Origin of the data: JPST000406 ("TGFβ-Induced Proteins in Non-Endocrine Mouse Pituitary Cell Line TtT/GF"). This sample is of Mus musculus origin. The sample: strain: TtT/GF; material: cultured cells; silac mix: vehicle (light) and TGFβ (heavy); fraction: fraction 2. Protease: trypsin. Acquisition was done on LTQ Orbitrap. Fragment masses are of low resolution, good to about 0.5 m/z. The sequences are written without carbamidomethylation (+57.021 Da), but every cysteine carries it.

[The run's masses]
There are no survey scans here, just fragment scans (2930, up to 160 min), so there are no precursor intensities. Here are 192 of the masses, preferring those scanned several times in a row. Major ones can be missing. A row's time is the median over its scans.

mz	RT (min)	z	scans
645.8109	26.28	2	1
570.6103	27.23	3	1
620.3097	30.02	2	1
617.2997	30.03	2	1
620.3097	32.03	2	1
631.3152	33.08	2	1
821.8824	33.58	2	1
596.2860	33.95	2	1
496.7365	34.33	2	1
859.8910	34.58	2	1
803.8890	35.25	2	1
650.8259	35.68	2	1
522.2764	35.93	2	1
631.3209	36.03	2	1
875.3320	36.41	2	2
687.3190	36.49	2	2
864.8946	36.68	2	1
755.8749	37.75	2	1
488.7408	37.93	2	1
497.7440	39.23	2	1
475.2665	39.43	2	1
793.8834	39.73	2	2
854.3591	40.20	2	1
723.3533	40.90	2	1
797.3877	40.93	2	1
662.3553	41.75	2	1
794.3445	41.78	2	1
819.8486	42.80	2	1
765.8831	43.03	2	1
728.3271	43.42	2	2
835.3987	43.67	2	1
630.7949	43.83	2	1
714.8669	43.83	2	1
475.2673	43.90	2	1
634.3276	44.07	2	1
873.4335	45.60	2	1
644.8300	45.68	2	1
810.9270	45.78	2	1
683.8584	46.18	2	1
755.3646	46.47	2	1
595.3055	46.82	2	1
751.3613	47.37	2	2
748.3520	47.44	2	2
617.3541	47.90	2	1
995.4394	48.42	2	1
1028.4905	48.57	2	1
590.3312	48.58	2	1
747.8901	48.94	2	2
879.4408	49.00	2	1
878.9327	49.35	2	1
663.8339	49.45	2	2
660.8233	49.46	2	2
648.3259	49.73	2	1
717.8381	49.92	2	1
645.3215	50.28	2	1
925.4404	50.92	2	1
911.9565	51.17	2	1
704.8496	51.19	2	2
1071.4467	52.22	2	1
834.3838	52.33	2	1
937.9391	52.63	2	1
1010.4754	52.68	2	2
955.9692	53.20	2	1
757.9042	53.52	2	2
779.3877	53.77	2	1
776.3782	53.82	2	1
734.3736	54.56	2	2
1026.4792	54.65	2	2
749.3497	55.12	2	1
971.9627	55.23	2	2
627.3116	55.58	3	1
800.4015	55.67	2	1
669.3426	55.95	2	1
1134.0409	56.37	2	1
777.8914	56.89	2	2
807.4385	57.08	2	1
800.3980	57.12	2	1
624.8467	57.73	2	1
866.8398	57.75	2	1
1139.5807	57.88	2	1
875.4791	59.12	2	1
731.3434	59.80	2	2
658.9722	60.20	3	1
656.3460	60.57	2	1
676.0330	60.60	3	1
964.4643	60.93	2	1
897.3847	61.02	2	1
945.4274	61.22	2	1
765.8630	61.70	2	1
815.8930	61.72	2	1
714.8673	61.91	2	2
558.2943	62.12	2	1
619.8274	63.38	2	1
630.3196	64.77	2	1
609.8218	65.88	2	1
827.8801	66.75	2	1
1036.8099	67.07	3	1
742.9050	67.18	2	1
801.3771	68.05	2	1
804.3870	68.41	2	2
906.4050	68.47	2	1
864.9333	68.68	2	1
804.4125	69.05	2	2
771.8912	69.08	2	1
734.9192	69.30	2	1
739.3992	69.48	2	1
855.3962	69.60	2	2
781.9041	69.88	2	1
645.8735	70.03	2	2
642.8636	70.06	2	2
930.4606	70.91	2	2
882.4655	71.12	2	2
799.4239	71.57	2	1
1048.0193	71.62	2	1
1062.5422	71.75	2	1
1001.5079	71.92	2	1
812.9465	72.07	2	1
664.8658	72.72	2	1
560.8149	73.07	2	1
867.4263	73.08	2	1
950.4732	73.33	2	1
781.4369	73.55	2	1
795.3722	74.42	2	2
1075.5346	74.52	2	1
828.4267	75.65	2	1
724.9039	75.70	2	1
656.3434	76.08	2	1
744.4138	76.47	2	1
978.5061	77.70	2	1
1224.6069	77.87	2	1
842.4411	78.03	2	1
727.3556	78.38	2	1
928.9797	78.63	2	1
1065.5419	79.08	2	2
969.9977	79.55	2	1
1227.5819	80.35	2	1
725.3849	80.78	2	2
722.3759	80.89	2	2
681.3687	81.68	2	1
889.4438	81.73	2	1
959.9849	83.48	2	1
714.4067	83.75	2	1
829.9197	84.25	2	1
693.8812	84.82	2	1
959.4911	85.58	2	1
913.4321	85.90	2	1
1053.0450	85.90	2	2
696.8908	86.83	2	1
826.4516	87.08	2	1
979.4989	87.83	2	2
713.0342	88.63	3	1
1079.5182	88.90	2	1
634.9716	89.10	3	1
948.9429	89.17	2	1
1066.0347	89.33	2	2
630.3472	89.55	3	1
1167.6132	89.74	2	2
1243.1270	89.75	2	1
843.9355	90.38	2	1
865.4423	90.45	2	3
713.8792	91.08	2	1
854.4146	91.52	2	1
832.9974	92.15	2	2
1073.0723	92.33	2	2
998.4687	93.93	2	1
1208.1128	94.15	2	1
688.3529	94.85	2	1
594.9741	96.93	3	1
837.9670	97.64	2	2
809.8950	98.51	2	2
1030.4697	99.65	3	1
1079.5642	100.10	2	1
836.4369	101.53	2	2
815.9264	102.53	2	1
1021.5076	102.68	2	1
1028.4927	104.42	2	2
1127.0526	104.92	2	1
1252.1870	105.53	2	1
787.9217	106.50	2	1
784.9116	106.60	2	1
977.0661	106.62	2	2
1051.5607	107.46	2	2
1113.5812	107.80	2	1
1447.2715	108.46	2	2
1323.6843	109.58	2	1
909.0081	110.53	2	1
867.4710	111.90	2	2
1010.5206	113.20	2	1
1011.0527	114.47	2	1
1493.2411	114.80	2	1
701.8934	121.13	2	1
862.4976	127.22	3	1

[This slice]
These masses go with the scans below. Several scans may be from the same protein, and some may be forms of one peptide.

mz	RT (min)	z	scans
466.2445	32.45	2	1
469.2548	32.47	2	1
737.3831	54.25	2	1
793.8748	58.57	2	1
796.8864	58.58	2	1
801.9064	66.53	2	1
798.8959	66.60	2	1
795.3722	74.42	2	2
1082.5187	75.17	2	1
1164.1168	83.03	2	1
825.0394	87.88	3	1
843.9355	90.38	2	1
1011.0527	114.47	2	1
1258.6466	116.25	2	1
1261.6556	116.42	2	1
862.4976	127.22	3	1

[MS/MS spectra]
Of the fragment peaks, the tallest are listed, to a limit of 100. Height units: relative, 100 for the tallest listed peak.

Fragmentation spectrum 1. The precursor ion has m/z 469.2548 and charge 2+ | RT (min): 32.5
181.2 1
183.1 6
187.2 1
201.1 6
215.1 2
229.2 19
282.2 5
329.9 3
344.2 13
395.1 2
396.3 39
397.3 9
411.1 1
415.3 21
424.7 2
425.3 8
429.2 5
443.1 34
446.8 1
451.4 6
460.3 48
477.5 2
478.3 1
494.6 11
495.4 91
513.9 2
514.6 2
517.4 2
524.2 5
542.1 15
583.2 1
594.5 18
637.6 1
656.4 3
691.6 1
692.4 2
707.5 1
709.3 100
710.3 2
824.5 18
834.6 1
Peaks accounted for: 181.2 (y1), 282.2 (y2), 396.3 (y3), 495.4 (y4), 594.5 (y5), 709.3 (y6), 824.5 (y7), 229.2 (b2), 344.2 (b3), 443.1 (b4), 656.4 (b6), 477.5 (y4-H2O), 425.3 (b4-H2O), 524.2 (b5-H2O), 201.1 (a2), 415.3 (a4), 460.3 (precursor-H2O^2), 397.3 (y3+i), 710.3 (y6+i)
Best hit: IDDVVNTR[Label:13C(6)]
Conf.: very high
Source protein: T-complex protein 1 subunit delta (Cct4, P80315)

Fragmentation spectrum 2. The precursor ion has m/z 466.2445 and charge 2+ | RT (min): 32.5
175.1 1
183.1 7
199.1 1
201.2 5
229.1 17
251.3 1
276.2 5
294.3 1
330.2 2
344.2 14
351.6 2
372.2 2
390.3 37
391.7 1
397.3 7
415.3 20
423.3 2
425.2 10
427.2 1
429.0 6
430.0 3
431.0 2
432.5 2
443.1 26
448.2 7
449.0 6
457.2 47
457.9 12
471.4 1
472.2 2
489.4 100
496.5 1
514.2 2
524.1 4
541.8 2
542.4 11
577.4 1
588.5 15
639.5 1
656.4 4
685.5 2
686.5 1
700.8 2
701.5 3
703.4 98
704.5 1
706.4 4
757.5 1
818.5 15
Against scan 1, this peptide measures about 6.02 Da lighter. Recurring here: scan 1's b2, b3 and b6. Shifted by that mass: that scan's y2 to 276.2, y3 to 390.3, y4 to 489.4, y5 to 588.5, y6 to 703.4.
Peaks accounted for: 276.2 (y2), 390.3 (y3), 489.4 (y4), 588.5 (y5), 703.4 (y6), 818.5 (y7), 229.1 (b2), 344.2 (b3), 542.4 (b5), 656.4 (b6), 757.5 (b7), 372.2 (y3-H2O), 685.5 (y6-H2O), 425.2 (b4-H2O), 201.2 (a2), 415.3 (a4), 457.2 (precursor-H2O^2), 704.5 (y6+i)
Best hit: IDDVVNTR
Conf.: very high
Source protein: T-complex protein 1 subunit delta (Cct4, P80315)

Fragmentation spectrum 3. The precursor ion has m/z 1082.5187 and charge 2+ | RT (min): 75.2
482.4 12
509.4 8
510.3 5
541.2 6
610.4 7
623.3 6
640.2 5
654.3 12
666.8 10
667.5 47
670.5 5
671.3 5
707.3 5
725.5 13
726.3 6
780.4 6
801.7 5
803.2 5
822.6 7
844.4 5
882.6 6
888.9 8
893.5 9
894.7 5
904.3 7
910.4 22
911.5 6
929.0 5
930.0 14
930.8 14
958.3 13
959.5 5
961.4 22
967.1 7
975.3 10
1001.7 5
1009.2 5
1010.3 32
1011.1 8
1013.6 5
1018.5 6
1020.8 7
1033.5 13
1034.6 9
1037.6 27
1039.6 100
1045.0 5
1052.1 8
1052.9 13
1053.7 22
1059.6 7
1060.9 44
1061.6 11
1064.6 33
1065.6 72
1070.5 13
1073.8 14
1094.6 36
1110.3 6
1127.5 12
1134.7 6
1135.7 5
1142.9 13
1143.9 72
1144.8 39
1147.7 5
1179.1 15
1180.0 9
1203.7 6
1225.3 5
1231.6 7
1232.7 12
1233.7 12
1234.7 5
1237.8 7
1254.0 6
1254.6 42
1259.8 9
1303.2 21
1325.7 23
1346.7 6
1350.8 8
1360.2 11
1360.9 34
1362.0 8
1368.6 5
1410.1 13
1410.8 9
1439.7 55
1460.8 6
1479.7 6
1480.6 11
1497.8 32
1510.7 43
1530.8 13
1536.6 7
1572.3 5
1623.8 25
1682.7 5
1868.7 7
Peaks accounted for: 482.4 (y3), 610.4 (y4), 667.5 (y5), 780.4 (y6), 1037.6 (y8), 1094.6 (y9), 1254.6 (y10), 1325.7 (y11), 1439.7 (y12), 1510.7 (y13), 1623.8 (y14), 541.2 (b6), 725.5 (b8), 910.4 (b10), 1070.5 (b11), 1127.5 (b12), 1497.8 (b15), 1682.7 (b17), 822.6 (b9-NH3), 893.5 (b10-NH3), 1479.7 (b15-H2O), 882.6 (a10), 654.3 (b7 or y11-H2O^2), 1073.8 (precursor-H2O^2), 726.3 (b8+i), 894.7 (b10-NH3+i), 911.5 (b10+i)
Best hit: DVGGIVLANACGPCIGQWDR[Label:13C(6)]
Conf.: very high
Source protein: Aconitate hydratase, mitochondrial (Aco2, Q99KI0)

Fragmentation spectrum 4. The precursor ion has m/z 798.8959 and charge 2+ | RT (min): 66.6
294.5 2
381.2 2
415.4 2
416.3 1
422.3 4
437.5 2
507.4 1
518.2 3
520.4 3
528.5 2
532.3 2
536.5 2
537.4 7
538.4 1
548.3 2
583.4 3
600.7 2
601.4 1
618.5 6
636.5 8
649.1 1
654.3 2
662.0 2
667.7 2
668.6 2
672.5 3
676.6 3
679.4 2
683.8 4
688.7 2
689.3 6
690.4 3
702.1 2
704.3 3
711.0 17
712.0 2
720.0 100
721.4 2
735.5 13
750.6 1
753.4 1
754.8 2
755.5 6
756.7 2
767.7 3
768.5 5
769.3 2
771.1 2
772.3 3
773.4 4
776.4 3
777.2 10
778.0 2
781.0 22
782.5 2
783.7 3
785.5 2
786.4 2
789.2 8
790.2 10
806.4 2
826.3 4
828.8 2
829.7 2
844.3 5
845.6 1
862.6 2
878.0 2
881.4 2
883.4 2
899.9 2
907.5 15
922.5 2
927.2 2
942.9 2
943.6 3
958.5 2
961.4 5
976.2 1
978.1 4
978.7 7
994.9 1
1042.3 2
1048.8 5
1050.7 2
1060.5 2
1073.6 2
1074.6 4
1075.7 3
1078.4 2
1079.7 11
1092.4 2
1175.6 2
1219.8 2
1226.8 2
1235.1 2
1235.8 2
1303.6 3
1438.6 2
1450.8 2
Peaks accounted for: 422.3 (y4), 537.4 (y5), 636.5 (y6), 735.5 (y7), 806.4 (y8), 907.5 (y9), 978.7 (y10), 1079.7 (y11), 1226.8 (y12), 720.0 (y14^2), 755.5 (y15^2), 518.2 (b5), 862.6 (b9), 1060.5 (b11), 1175.6 (b12), 1303.6 (b14), 520.4 (y5-NH3), 618.5 (y6-H2O), 711.0 (y14-H2O^2), 672.5 (b7-H2O), 773.4 (b8-H2O), 844.3 (b9-H2O), 943.6 (b10-H2O), 790.2 (precursor-H2O^2), 538.4 (y5+i)
Best hit: SAPDFTATAVVDGAFK
Conf.: very high
Source protein: Peroxiredoxin-2 (Prdx2, Q61171)

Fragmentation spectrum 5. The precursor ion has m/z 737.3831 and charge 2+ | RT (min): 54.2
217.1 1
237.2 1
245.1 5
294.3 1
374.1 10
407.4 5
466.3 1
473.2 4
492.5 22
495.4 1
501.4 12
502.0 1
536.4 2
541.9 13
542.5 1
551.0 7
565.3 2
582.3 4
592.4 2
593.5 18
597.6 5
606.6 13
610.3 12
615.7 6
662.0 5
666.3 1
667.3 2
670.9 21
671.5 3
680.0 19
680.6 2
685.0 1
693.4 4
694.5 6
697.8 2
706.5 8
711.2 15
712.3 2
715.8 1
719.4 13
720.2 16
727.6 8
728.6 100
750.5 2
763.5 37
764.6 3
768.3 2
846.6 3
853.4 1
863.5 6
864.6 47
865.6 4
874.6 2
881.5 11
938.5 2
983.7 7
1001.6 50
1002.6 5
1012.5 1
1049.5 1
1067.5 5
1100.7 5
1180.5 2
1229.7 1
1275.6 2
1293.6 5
Peaks accounted for: 407.4 (y3), 536.4 (y4), 593.5 (y5), 706.5 (y6), 763.5 (y7), 864.6 (y8), 1001.6 (y9), 501.4 (y9^2), 1100.7 (y10), 551.0 (y10^2), 680.0 (y12^2), 245.1 (b2), 374.1 (b3), 473.2 (b4), 610.3 (b5), 711.2 (b6), 768.3 (b7), 881.5 (b8), 1067.5 (b10), 1180.5 (b11), 1293.6 (b12), 846.6 (y8-H2O), 983.7 (y9-H2O), 492.5 (y9-H2O^2), 541.9 (y10-H2O^2), 606.6 (y11-H2O^2), 670.9 (y12-H2O^2), 693.4 (b6-H2O), 863.5 (b8-H2O), 1049.5 (b10-H2O), 217.1 (a2), 582.3 (a5), 728.6 (precursor-H2O^2), 712.3 (b6+i), 764.6 (y7+i), 865.6 (y8+i), 1002.6 (y9+i)
Best hit: DEEVHTGLGELLR[Label:13C(6)]
Conf.: very high
Source protein: Serpin H1 (Serpinh1, P19324)

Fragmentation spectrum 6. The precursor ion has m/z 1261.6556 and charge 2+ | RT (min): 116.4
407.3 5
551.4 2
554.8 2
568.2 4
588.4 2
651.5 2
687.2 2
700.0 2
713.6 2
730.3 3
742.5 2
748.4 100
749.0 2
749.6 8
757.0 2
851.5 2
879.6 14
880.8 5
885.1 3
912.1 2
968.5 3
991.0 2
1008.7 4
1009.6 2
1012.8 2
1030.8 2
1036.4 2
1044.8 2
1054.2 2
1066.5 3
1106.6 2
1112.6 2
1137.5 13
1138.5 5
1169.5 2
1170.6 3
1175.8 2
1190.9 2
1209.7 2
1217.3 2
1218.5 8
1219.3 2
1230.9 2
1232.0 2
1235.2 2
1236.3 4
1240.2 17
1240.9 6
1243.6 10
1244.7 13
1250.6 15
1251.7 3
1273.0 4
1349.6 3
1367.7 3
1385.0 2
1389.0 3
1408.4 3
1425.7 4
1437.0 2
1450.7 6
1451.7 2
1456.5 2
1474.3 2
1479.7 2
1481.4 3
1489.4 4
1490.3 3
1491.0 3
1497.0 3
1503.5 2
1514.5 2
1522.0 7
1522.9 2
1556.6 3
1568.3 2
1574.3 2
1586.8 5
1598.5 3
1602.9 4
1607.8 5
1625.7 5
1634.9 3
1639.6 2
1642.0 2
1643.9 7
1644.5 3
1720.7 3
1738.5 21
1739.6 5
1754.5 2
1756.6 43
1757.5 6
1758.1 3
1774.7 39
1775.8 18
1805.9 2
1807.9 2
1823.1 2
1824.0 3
Peaks accounted for: 407.3 (y3), 651.5 (y5), 748.4 (y6), 879.6 (y7), 1137.5 (y9), 1250.6 (y10), 1349.6 (y11), 1450.7 (y12), 1634.9 (y14), 1643.9 (b16), 1774.7 (b17), 1367.7 (b14-H2O), 1497.0 (b15-H2O), 1244.7 (a13), 1138.5 (y9+i), 1251.7 (y10+i), 1451.7 (y12+i), 1775.8 (b17+i)
Best hit: LSTVASTDILATVLEEMPPFPER[Label:13C(6)]
Conf.: very high
Source protein: AP-2 complex subunit alpha-2 (Ap2a2, P17427)

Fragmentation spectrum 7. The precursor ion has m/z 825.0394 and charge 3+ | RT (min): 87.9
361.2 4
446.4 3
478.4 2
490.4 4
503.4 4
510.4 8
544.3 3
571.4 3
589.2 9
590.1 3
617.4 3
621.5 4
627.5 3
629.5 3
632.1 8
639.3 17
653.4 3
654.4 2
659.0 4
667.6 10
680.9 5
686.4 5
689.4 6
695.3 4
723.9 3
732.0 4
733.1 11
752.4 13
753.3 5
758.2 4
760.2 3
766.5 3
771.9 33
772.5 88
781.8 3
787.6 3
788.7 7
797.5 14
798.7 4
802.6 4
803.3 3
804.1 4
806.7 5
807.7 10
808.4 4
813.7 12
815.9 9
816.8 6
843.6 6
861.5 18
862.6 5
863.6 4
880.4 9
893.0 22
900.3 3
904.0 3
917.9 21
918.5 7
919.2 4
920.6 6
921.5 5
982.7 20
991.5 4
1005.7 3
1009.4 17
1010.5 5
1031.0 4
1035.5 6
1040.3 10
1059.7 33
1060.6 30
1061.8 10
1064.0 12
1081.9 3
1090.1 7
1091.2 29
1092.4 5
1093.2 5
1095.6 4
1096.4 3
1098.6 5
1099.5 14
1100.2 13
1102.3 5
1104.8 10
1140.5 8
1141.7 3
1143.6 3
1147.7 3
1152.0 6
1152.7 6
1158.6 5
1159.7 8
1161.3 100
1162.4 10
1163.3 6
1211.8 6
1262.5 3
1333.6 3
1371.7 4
Peaks accounted for: 510.4 (y4), 639.3 (y5), 752.4 (y6), 880.4 (y7), 1009.4 (y8), 1140.5 (y9), 1371.7 (y11), 686.4 (y11^2), 920.6 (y15^2), 1035.5 (y17^2), 1099.5 (y18^2), 1262.5 (b10), 632.1 (b10^2), 1333.6 (b11), 667.6 (b11^2), 733.1 (b12^2), 797.5 (b13^2), 861.5 (b14^2), 917.9 (b15^2), 982.7 (b16^2), 1040.3 (b17^2), 1104.8 (b18^2), 1161.3 (b19^2), 991.5 (y8-H2O), 753.3 (y6+i), 1010.5 (y8+i), 1141.7 (y9+i)
Best hit: FQQDDAHIFCAMEQIEDEIK[Label:13C(6)]
Conf.: very high
Source protein: Threonine--tRNA ligase 1, cytoplasmic (Tars1, Q9D0R2)

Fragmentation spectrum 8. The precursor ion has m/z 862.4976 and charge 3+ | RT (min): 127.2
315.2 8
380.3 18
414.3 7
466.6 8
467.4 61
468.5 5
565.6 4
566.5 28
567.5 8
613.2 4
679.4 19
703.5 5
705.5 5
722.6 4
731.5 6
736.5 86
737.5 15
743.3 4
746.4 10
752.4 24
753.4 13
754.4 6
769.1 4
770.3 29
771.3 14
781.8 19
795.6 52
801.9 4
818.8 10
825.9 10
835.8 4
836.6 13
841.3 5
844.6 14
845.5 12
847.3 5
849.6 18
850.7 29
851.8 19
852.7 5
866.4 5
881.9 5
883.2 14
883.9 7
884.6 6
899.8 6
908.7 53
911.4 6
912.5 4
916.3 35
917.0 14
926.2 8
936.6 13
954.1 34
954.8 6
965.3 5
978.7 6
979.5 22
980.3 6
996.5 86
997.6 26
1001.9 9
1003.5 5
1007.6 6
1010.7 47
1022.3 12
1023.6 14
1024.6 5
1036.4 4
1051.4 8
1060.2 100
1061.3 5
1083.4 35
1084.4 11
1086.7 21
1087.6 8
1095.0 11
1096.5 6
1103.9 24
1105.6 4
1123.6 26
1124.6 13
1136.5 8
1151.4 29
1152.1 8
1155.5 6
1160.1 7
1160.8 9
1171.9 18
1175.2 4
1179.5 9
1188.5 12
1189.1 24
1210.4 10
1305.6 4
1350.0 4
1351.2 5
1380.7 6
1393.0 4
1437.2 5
Peaks accounted for: 380.3 (y4), 467.4 (y5), 566.5 (y6), 679.4 (y7), 736.5 (y8), 849.6 (y9), 936.6 (y10), 1023.6 (y11), 703.5 (y15^2), 795.6 (y17^2), 908.7 (y19^2), 965.3 (y20^2), 1022.3 (y21^2), 1086.7 (y22^2), 1171.9 (y24^2), 315.2 (b3), 414.3 (b4), 770.3 (b7), 996.5 (b9), 1083.4 (b10), 746.4 (b14^2), 781.8 (b15^2), 825.9 (b16^2), 954.1 (b19^2), 1010.7 (b20^2), 1060.2 (b21^2), 1103.9 (b22^2), 1160.1 (b23^2), 1189.1 (b24^2), 866.4 (b8-NH3), 979.5 (b9-NH3), 916.3 (b18-H2O^2), 1151.4 (b23-H2O^2), 752.4 (b7-H2O or y16^2), 468.5 (y5+i), 567.5 (y6+i), 737.5 (y8+i), 771.3 (b7+i), 980.3 (b9-NH3+i), 997.6 (b9+i), 1024.6 (y11+i), 1084.4 (b10+i)
Best hit: DQAVENILLSPLVVASSLGLVSLGGK[Label:13C(6)]
Conf.: very high
Source protein: Serpin H1 (Serpinh1, P19324)

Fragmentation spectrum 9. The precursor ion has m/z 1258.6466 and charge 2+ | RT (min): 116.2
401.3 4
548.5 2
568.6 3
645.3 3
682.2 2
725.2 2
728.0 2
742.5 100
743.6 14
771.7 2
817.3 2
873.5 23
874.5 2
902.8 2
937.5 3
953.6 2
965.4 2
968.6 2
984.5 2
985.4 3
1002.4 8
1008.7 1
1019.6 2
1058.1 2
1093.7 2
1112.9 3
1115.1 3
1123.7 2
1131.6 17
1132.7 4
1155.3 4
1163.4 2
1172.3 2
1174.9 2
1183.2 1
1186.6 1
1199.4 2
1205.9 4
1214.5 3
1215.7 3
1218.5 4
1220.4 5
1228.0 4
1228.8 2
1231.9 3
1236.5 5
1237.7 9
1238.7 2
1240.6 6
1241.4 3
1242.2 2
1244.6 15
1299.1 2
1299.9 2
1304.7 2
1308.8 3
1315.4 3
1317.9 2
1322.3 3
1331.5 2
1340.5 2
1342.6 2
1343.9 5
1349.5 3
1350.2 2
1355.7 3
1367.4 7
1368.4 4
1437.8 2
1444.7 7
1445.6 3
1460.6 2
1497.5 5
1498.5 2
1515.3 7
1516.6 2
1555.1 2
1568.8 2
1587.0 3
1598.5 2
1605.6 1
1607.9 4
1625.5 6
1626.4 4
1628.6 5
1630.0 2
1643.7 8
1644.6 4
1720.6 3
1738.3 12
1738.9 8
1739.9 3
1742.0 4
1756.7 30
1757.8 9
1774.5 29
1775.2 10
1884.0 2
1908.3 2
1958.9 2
Against scan 6, the neutral mass is about 6.02 Da lighter. Shared peaks include that scan's b16. Shifted by that mass: that scan's y5 to 645.3, y6 to 742.5, y7 to 873.5, y9 to 1131.6, y10 to 1244.6.
Peaks accounted for: 645.3 (y5), 742.5 (y6), 873.5 (y7), 1002.4 (y8), 1131.6 (y9), 1244.6 (y10), 1343.9 (y11), 1444.7 (y12), 1742.0 (y15), 1643.7 (b16), 985.4 (y8-NH3), 1756.7 (b17-H2O), 743.6 (y6+i), 874.5 (y7+i), 1132.7 (y9+i), 1445.6 (y12+i), 1644.6 (b16+i), 1757.8 (b17-H2O+i)
Best hit: LSTVASTDILATVLEEMPPFPER
Conf.: very high
Source protein: AP-2 complex subunit alpha-2 (Ap2a2, P17427)

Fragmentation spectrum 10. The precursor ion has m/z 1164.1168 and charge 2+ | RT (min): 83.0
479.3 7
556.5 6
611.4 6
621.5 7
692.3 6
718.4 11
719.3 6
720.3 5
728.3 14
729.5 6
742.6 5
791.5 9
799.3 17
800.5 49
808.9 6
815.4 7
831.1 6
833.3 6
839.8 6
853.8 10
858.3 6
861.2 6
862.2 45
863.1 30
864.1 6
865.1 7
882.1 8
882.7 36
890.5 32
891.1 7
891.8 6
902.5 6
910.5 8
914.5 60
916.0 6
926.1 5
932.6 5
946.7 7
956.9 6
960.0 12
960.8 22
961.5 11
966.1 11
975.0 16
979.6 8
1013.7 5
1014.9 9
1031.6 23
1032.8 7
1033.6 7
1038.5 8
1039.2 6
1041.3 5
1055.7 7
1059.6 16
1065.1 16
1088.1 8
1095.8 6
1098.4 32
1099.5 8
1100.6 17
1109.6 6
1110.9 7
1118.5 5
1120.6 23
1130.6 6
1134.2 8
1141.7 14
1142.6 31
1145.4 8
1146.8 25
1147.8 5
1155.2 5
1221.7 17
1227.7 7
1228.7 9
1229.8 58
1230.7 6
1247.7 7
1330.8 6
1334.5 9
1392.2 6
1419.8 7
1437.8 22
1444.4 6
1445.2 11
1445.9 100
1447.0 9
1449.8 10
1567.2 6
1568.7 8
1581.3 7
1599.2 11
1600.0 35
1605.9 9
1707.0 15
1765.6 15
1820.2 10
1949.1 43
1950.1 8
Peaks accounted for: 621.5 (y5), 882.7 (y7), 1098.4 (y9), 1227.7 (y10), 1437.8 (y12), 1600.0 (y13), 800.5 (y13^2), 858.3 (y14^2), 914.5 (y15^2), 1065.1 (y17^2), 728.3 (b6), 890.5 (b7), 1100.6 (b9), 1229.8 (b10), 1330.8 (b11), 1445.9 (b12), 1605.9 (b13), 1707.0 (b14), 1820.2 (b15), 910.5 (b15^2), 1949.1 (b16), 1031.6 (b17^2), 979.6 (y8-H2O), 1419.8 (y12-H2O), 1155.2 (precursor-H2O^2), 729.5 (b6+i), 1099.5 (y9+i), 1230.7 (b10+i), 1447.0 (b12+i), 1950.1 (b16+i)
Best hit: VVWDLDR[Label:13C(6)]PLETDCTLELLK[Label:13C(6)]
Conf.: very high
Source protein: Threonine--tRNA ligase 1, cytoplasmic (Tars1, Q9D0R2)

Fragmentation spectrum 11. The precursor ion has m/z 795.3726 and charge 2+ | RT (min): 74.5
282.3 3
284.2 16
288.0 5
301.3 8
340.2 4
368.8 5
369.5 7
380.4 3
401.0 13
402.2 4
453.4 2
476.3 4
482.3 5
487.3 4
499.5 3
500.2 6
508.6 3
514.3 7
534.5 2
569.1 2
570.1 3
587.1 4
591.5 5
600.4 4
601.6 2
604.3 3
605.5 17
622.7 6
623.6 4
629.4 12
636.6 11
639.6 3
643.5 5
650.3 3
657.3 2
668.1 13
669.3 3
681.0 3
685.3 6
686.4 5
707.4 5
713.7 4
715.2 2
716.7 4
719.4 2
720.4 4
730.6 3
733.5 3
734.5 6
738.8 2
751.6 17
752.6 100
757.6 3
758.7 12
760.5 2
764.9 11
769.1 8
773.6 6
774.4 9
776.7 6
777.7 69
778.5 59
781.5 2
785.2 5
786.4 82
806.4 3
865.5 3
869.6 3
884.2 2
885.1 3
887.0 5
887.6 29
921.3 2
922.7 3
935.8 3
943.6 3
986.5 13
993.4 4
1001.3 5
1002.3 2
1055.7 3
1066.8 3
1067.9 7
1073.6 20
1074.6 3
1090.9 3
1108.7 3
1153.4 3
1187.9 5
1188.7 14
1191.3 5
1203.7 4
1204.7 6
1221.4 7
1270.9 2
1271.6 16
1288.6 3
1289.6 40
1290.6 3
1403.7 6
Peaks accounted for: 282.3 (y2), 482.3 (y4), 629.4 (y5), 758.7 (y6), 887.6 (y7), 986.5 (y8), 1073.6 (y9), 1188.7 (y10), 1289.6 (y11), 1403.7 (y12), 301.3 (b2), 604.3 (b5), 1055.7 (y9-H2O), 1271.6 (y11-H2O), 636.6 (y11-H2O^2), 284.2 (b2-NH3), 500.2 (b4-NH3), 685.3 (b6-H2O), 1203.7 (b10-H2O), 786.4 (precursor-H2O^2), 1074.6 (y9+i)
Best hit: WNTDSVEEFLSEK[Label:13C(6)]
Conf.: very high
Source protein: Selenoprotein F (Selenof, Q9ERR7)

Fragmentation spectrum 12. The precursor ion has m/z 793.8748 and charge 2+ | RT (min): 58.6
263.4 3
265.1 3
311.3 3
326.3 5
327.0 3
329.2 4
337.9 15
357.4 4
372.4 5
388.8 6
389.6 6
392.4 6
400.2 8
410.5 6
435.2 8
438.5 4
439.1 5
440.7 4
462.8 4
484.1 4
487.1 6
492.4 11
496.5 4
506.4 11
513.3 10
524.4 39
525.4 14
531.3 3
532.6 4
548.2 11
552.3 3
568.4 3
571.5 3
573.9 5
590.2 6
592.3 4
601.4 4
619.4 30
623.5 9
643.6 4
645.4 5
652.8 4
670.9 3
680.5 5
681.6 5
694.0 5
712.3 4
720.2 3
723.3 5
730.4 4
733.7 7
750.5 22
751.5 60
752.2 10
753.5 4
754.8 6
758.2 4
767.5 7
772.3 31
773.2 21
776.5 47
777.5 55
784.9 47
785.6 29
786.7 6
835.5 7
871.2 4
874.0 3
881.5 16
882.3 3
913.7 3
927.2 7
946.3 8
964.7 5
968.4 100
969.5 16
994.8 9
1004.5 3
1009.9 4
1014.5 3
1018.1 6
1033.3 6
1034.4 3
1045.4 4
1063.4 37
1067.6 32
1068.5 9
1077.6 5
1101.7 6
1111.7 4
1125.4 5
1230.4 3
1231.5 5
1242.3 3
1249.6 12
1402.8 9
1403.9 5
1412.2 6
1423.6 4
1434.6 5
Peaks accounted for: 524.4 (y3), 623.5 (y4), 752.2 (y5), 881.5 (y6), 968.4 (y7), 1067.6 (y8), 1402.8 (y11), 357.4 (b4), 619.4 (b6), 835.5 (b8), 1063.4 (b10), 1249.6 (b11), 506.4 (y3-H2O), 601.4 (b6-H2O), 946.3 (b9-H2O), 1231.5 (b11-H2O), 329.2 (a4), 492.4 (a5), 784.9 (precursor-H2O^2), 525.4 (y3+i), 882.3 (y6+i), 969.5 (y7+i), 1068.5 (y8+i), 1403.9 (y11+i)
Best hit: IAGDYVSEEVWYR
Conf.: very high
Source protein: AP-2 complex subunit alpha-2 (Ap2a2, P17427) (or a close relative)

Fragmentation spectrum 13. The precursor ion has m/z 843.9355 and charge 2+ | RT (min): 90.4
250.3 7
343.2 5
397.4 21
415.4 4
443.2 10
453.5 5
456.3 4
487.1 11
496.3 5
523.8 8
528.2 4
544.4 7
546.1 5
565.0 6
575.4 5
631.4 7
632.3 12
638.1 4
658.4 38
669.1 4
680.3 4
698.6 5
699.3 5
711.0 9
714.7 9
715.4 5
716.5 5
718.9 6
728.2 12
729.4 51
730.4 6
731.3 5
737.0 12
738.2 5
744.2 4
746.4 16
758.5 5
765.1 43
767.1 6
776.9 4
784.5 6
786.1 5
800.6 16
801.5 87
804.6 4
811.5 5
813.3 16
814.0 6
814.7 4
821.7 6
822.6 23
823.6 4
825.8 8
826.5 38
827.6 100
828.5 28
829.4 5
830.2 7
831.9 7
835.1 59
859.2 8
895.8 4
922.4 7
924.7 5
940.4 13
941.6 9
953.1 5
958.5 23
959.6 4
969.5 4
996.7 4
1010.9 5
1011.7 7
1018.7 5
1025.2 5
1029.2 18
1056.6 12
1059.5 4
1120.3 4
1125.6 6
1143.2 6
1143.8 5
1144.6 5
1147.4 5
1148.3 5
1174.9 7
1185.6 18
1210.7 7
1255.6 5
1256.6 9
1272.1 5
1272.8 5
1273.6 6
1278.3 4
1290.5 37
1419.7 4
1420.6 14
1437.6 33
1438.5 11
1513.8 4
Peaks accounted for: 250.3 (y2), 397.4 (y3), 544.4 (y4), 658.4 (y5), 729.4 (y6), 1056.6 (y9), 1185.6 (y10), 1256.6 (y11), 737.0 (y13^2), 631.4 (b6), 746.4 (b7), 958.5 (b9), 1290.5 (b12), 1437.6 (b13), 811.5 (y7-NH3), 940.4 (b9-H2O), 1011.7 (b10-H2O), 1125.6 (b11-H2O), 1273.6 (b12-NH3), 1419.7 (b13-H2O), 1420.6 (b13-NH3), 728.2 (b7-H2O or y13-H2O^2), 835.1 (precursor-H2O^2), 730.4 (y6+i), 959.6 (b9+i), 1438.5 (b13+i)
Best hit: ITSEAEDLVANFFPK[Label:13C(6)]
Conf.: very high
Source protein: Proteasome activator complex subunit 3 (Psme3, P61290)

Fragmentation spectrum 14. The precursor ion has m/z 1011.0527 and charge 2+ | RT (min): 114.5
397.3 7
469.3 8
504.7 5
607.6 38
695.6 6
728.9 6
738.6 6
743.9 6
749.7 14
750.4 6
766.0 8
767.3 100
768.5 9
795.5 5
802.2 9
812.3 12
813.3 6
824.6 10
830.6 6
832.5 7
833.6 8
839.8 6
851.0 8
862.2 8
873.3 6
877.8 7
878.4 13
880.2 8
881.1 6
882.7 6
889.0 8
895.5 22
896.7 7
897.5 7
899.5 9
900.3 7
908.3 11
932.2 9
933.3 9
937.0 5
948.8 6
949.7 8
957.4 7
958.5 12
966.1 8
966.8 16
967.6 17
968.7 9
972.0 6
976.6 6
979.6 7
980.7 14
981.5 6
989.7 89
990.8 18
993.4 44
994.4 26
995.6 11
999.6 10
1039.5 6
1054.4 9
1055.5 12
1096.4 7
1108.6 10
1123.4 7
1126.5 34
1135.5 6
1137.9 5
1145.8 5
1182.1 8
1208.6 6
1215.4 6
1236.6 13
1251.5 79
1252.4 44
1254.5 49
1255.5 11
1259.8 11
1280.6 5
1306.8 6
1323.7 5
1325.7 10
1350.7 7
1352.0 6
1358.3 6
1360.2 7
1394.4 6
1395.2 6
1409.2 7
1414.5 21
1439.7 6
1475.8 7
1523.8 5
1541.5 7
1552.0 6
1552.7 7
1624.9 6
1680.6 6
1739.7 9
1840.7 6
Peaks accounted for: 397.3 (y3), 607.6 (y5), 767.3 (y6), 895.5 (y7), 1208.6 (y10), 1323.7 (y11), 967.6 (y17^2), 1126.5 (b11), 1254.5 (b12), 1414.5 (b13), 1624.9 (b15), 1739.7 (b16), 1840.7 (b17), 878.4 (y7-NH3), 958.5 (y17-H2O^2), 795.5 (b8-H2O), 1108.6 (b11-H2O), 1236.6 (b12-H2O), 768.5 (y6+i), 1255.5 (b12+i)
Best hit: SVATLILDSLLQCPIDTR[Label:13C(6)]
Conf.: very high
Source protein: Actin-related protein 10 (Actr10, Q9QZB7)

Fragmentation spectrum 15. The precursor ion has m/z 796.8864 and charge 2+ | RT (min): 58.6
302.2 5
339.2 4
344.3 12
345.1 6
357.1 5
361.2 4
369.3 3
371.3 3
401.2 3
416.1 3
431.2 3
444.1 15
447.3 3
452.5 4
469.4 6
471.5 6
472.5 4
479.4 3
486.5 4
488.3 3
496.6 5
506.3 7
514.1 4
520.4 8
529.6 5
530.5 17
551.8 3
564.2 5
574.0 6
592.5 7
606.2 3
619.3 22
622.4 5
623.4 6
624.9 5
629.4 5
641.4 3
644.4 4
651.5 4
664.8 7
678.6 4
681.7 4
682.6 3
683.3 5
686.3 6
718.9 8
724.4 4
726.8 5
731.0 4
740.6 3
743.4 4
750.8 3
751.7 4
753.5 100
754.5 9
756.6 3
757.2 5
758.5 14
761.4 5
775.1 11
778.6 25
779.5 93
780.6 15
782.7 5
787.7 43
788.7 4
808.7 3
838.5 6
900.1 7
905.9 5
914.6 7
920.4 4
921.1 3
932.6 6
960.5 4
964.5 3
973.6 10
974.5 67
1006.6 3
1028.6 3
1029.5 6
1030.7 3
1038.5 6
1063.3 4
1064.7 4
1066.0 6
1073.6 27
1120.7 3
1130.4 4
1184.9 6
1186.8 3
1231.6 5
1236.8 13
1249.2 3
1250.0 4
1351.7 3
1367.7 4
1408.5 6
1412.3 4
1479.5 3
Compared with scan 12, the neutral mass is about 6.02 Da heavier. Shared peaks include that scan's b4 and b6. Moved by the same mass: that scan's y3 to 530.5, y4 to 629.4, y5 to 758.5, y7 to 974.5, y8 to 1073.6.
Peaks accounted for: 344.3 (y2), 530.5 (y3), 629.4 (y4), 758.5 (y5), 444.1 (y6^2), 974.5 (y7), 1073.6 (y8), 1236.8 (y9), 1351.7 (y10), 357.1 (b4), 520.4 (b5), 619.3 (b6), 964.5 (b9), 339.2 (b4-H2O), 1231.6 (b11-H2O), 787.7 (precursor-H2O^2)
Best hit: IAGDYVSEEVWYR[Label:13C(6)]
Conf.: very high
Source protein: AP-2 complex subunit alpha-2 (Ap2a2, P17427) (or a close relative)

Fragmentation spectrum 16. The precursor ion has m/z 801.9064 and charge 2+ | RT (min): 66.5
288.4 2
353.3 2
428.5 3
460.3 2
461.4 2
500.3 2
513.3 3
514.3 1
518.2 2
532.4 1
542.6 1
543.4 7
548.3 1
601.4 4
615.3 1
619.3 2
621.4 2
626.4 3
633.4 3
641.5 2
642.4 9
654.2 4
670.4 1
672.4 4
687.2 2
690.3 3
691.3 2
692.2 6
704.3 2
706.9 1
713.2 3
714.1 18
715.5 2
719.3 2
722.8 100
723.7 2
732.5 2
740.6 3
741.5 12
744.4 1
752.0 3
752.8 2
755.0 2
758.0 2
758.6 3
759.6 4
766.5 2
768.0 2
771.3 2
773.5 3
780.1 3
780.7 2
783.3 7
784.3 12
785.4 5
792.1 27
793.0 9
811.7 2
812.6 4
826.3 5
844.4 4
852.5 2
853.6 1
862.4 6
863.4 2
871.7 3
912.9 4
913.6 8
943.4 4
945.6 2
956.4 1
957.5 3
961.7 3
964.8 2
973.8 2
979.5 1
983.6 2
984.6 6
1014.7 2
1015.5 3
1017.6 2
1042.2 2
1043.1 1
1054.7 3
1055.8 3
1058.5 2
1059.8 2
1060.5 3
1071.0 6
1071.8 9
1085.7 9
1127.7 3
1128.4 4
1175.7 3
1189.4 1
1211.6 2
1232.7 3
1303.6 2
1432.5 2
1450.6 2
Against scan 4, this peptide measures about 6.02 Da heavier. Shared peaks include that scan's b5, b9, b11 and b12. Shifted by that mass: scan 4's y4 to 428.5, y5 to 543.4, y6 to 642.4, y7 to 741.5, y8 to 812.6.
Peaks accounted for: 428.5 (y4), 543.4 (y5), 642.4 (y6), 741.5 (y7), 812.6 (y8), 913.6 (y9), 984.6 (y10), 1085.7 (y11), 722.8 (y14^2), 758.6 (y15^2), 518.2 (b5), 690.3 (b7), 862.4 (b9), 961.7 (b10), 1060.5 (b11), 1175.7 (b12), 714.1 (y14-H2O^2), 601.4 (b6-H2O), 672.4 (b7-H2O), 773.5 (b8-H2O), 844.4 (b9-H2O), 691.3 (b7+i), 863.4 (b9+i)
Best hit: SAPDFTATAVVDGAFK[Label:13C(6)]
Conf.: very high
Source protein: Peroxiredoxin-2 (Prdx2, Q61171)

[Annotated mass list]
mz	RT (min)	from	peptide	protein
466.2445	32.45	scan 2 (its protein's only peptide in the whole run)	IDDVVNTR	Cct4 (rests on one peptide)
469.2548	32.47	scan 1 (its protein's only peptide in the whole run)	IDDVVNTR[Label:13C(6)]	Cct4 (rests on one peptide)
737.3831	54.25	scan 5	DEEVHTGLGELLR[Label:13C(6)]	Serpinh1
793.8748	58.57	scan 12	IAGDYVSEEVWYR	Ap2a2 (or a close relative)
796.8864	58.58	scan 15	IAGDYVSEEVWYR[Label:13C(6)]	Ap2a2 (or a close relative)
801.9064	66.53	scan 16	SAPDFTATAVVDGAFK[Label:13C(6)]	Prdx2
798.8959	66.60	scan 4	SAPDFTATAVVDGAFK	Prdx2
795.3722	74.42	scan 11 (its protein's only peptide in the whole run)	WNTDSVEEFLSEK[Label:13C(6)]	Selenof (rests on one peptide)
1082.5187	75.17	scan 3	DVGGIVLANACGPCIGQWDR[Label:13C(6)]	Aco2
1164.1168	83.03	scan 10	VVWDLDR[Label:13C(6)]PLETDCTLELLK[Label:13C(6)]	Tars1
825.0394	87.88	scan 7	FQQDDAHIFCAMEQIEDEIK[Label:13C(6)]	Tars1
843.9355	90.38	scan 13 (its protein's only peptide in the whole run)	ITSEAEDLVANFFPK[Label:13C(6)]	Psme3 (rests on one peptide)
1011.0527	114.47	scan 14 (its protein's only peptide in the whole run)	SVATLILDSLLQCPIDTR[Label:13C(6)]	Actr10 (rests on one peptide)
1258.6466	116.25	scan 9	LSTVASTDILATVLEEMPPFPER	Ap2a2
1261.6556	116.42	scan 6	LSTVASTDILATVLEEMPPFPER[Label:13C(6)]	Ap2a2
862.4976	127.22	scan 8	DQAVENILLSPLVVASSLGLVSLGGK[Label:13C(6)]	Serpinh1

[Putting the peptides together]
- Scans 5 and 8: 2 peptides of Serpin H1 (Serpinh1, P19324). These scans cover residues 60-85 and 103-115 of its 417 residues.
- Scans 6, 9, 12 and 15: 2 peptides of AP-2 complex subunit alpha-2 (Ap2a2, P17427). These scans cover residues 451-463 and 585-607 of its 938 residues. 1 of the peptides could also come from a close relative.
- Scans 7 and 10: 2 peptides of Threonine--tRNA ligase 1, cytoplasmic (Tars1, Q9D0R2). These scans cover residues 124-142 and 457-476 of its 722 residues.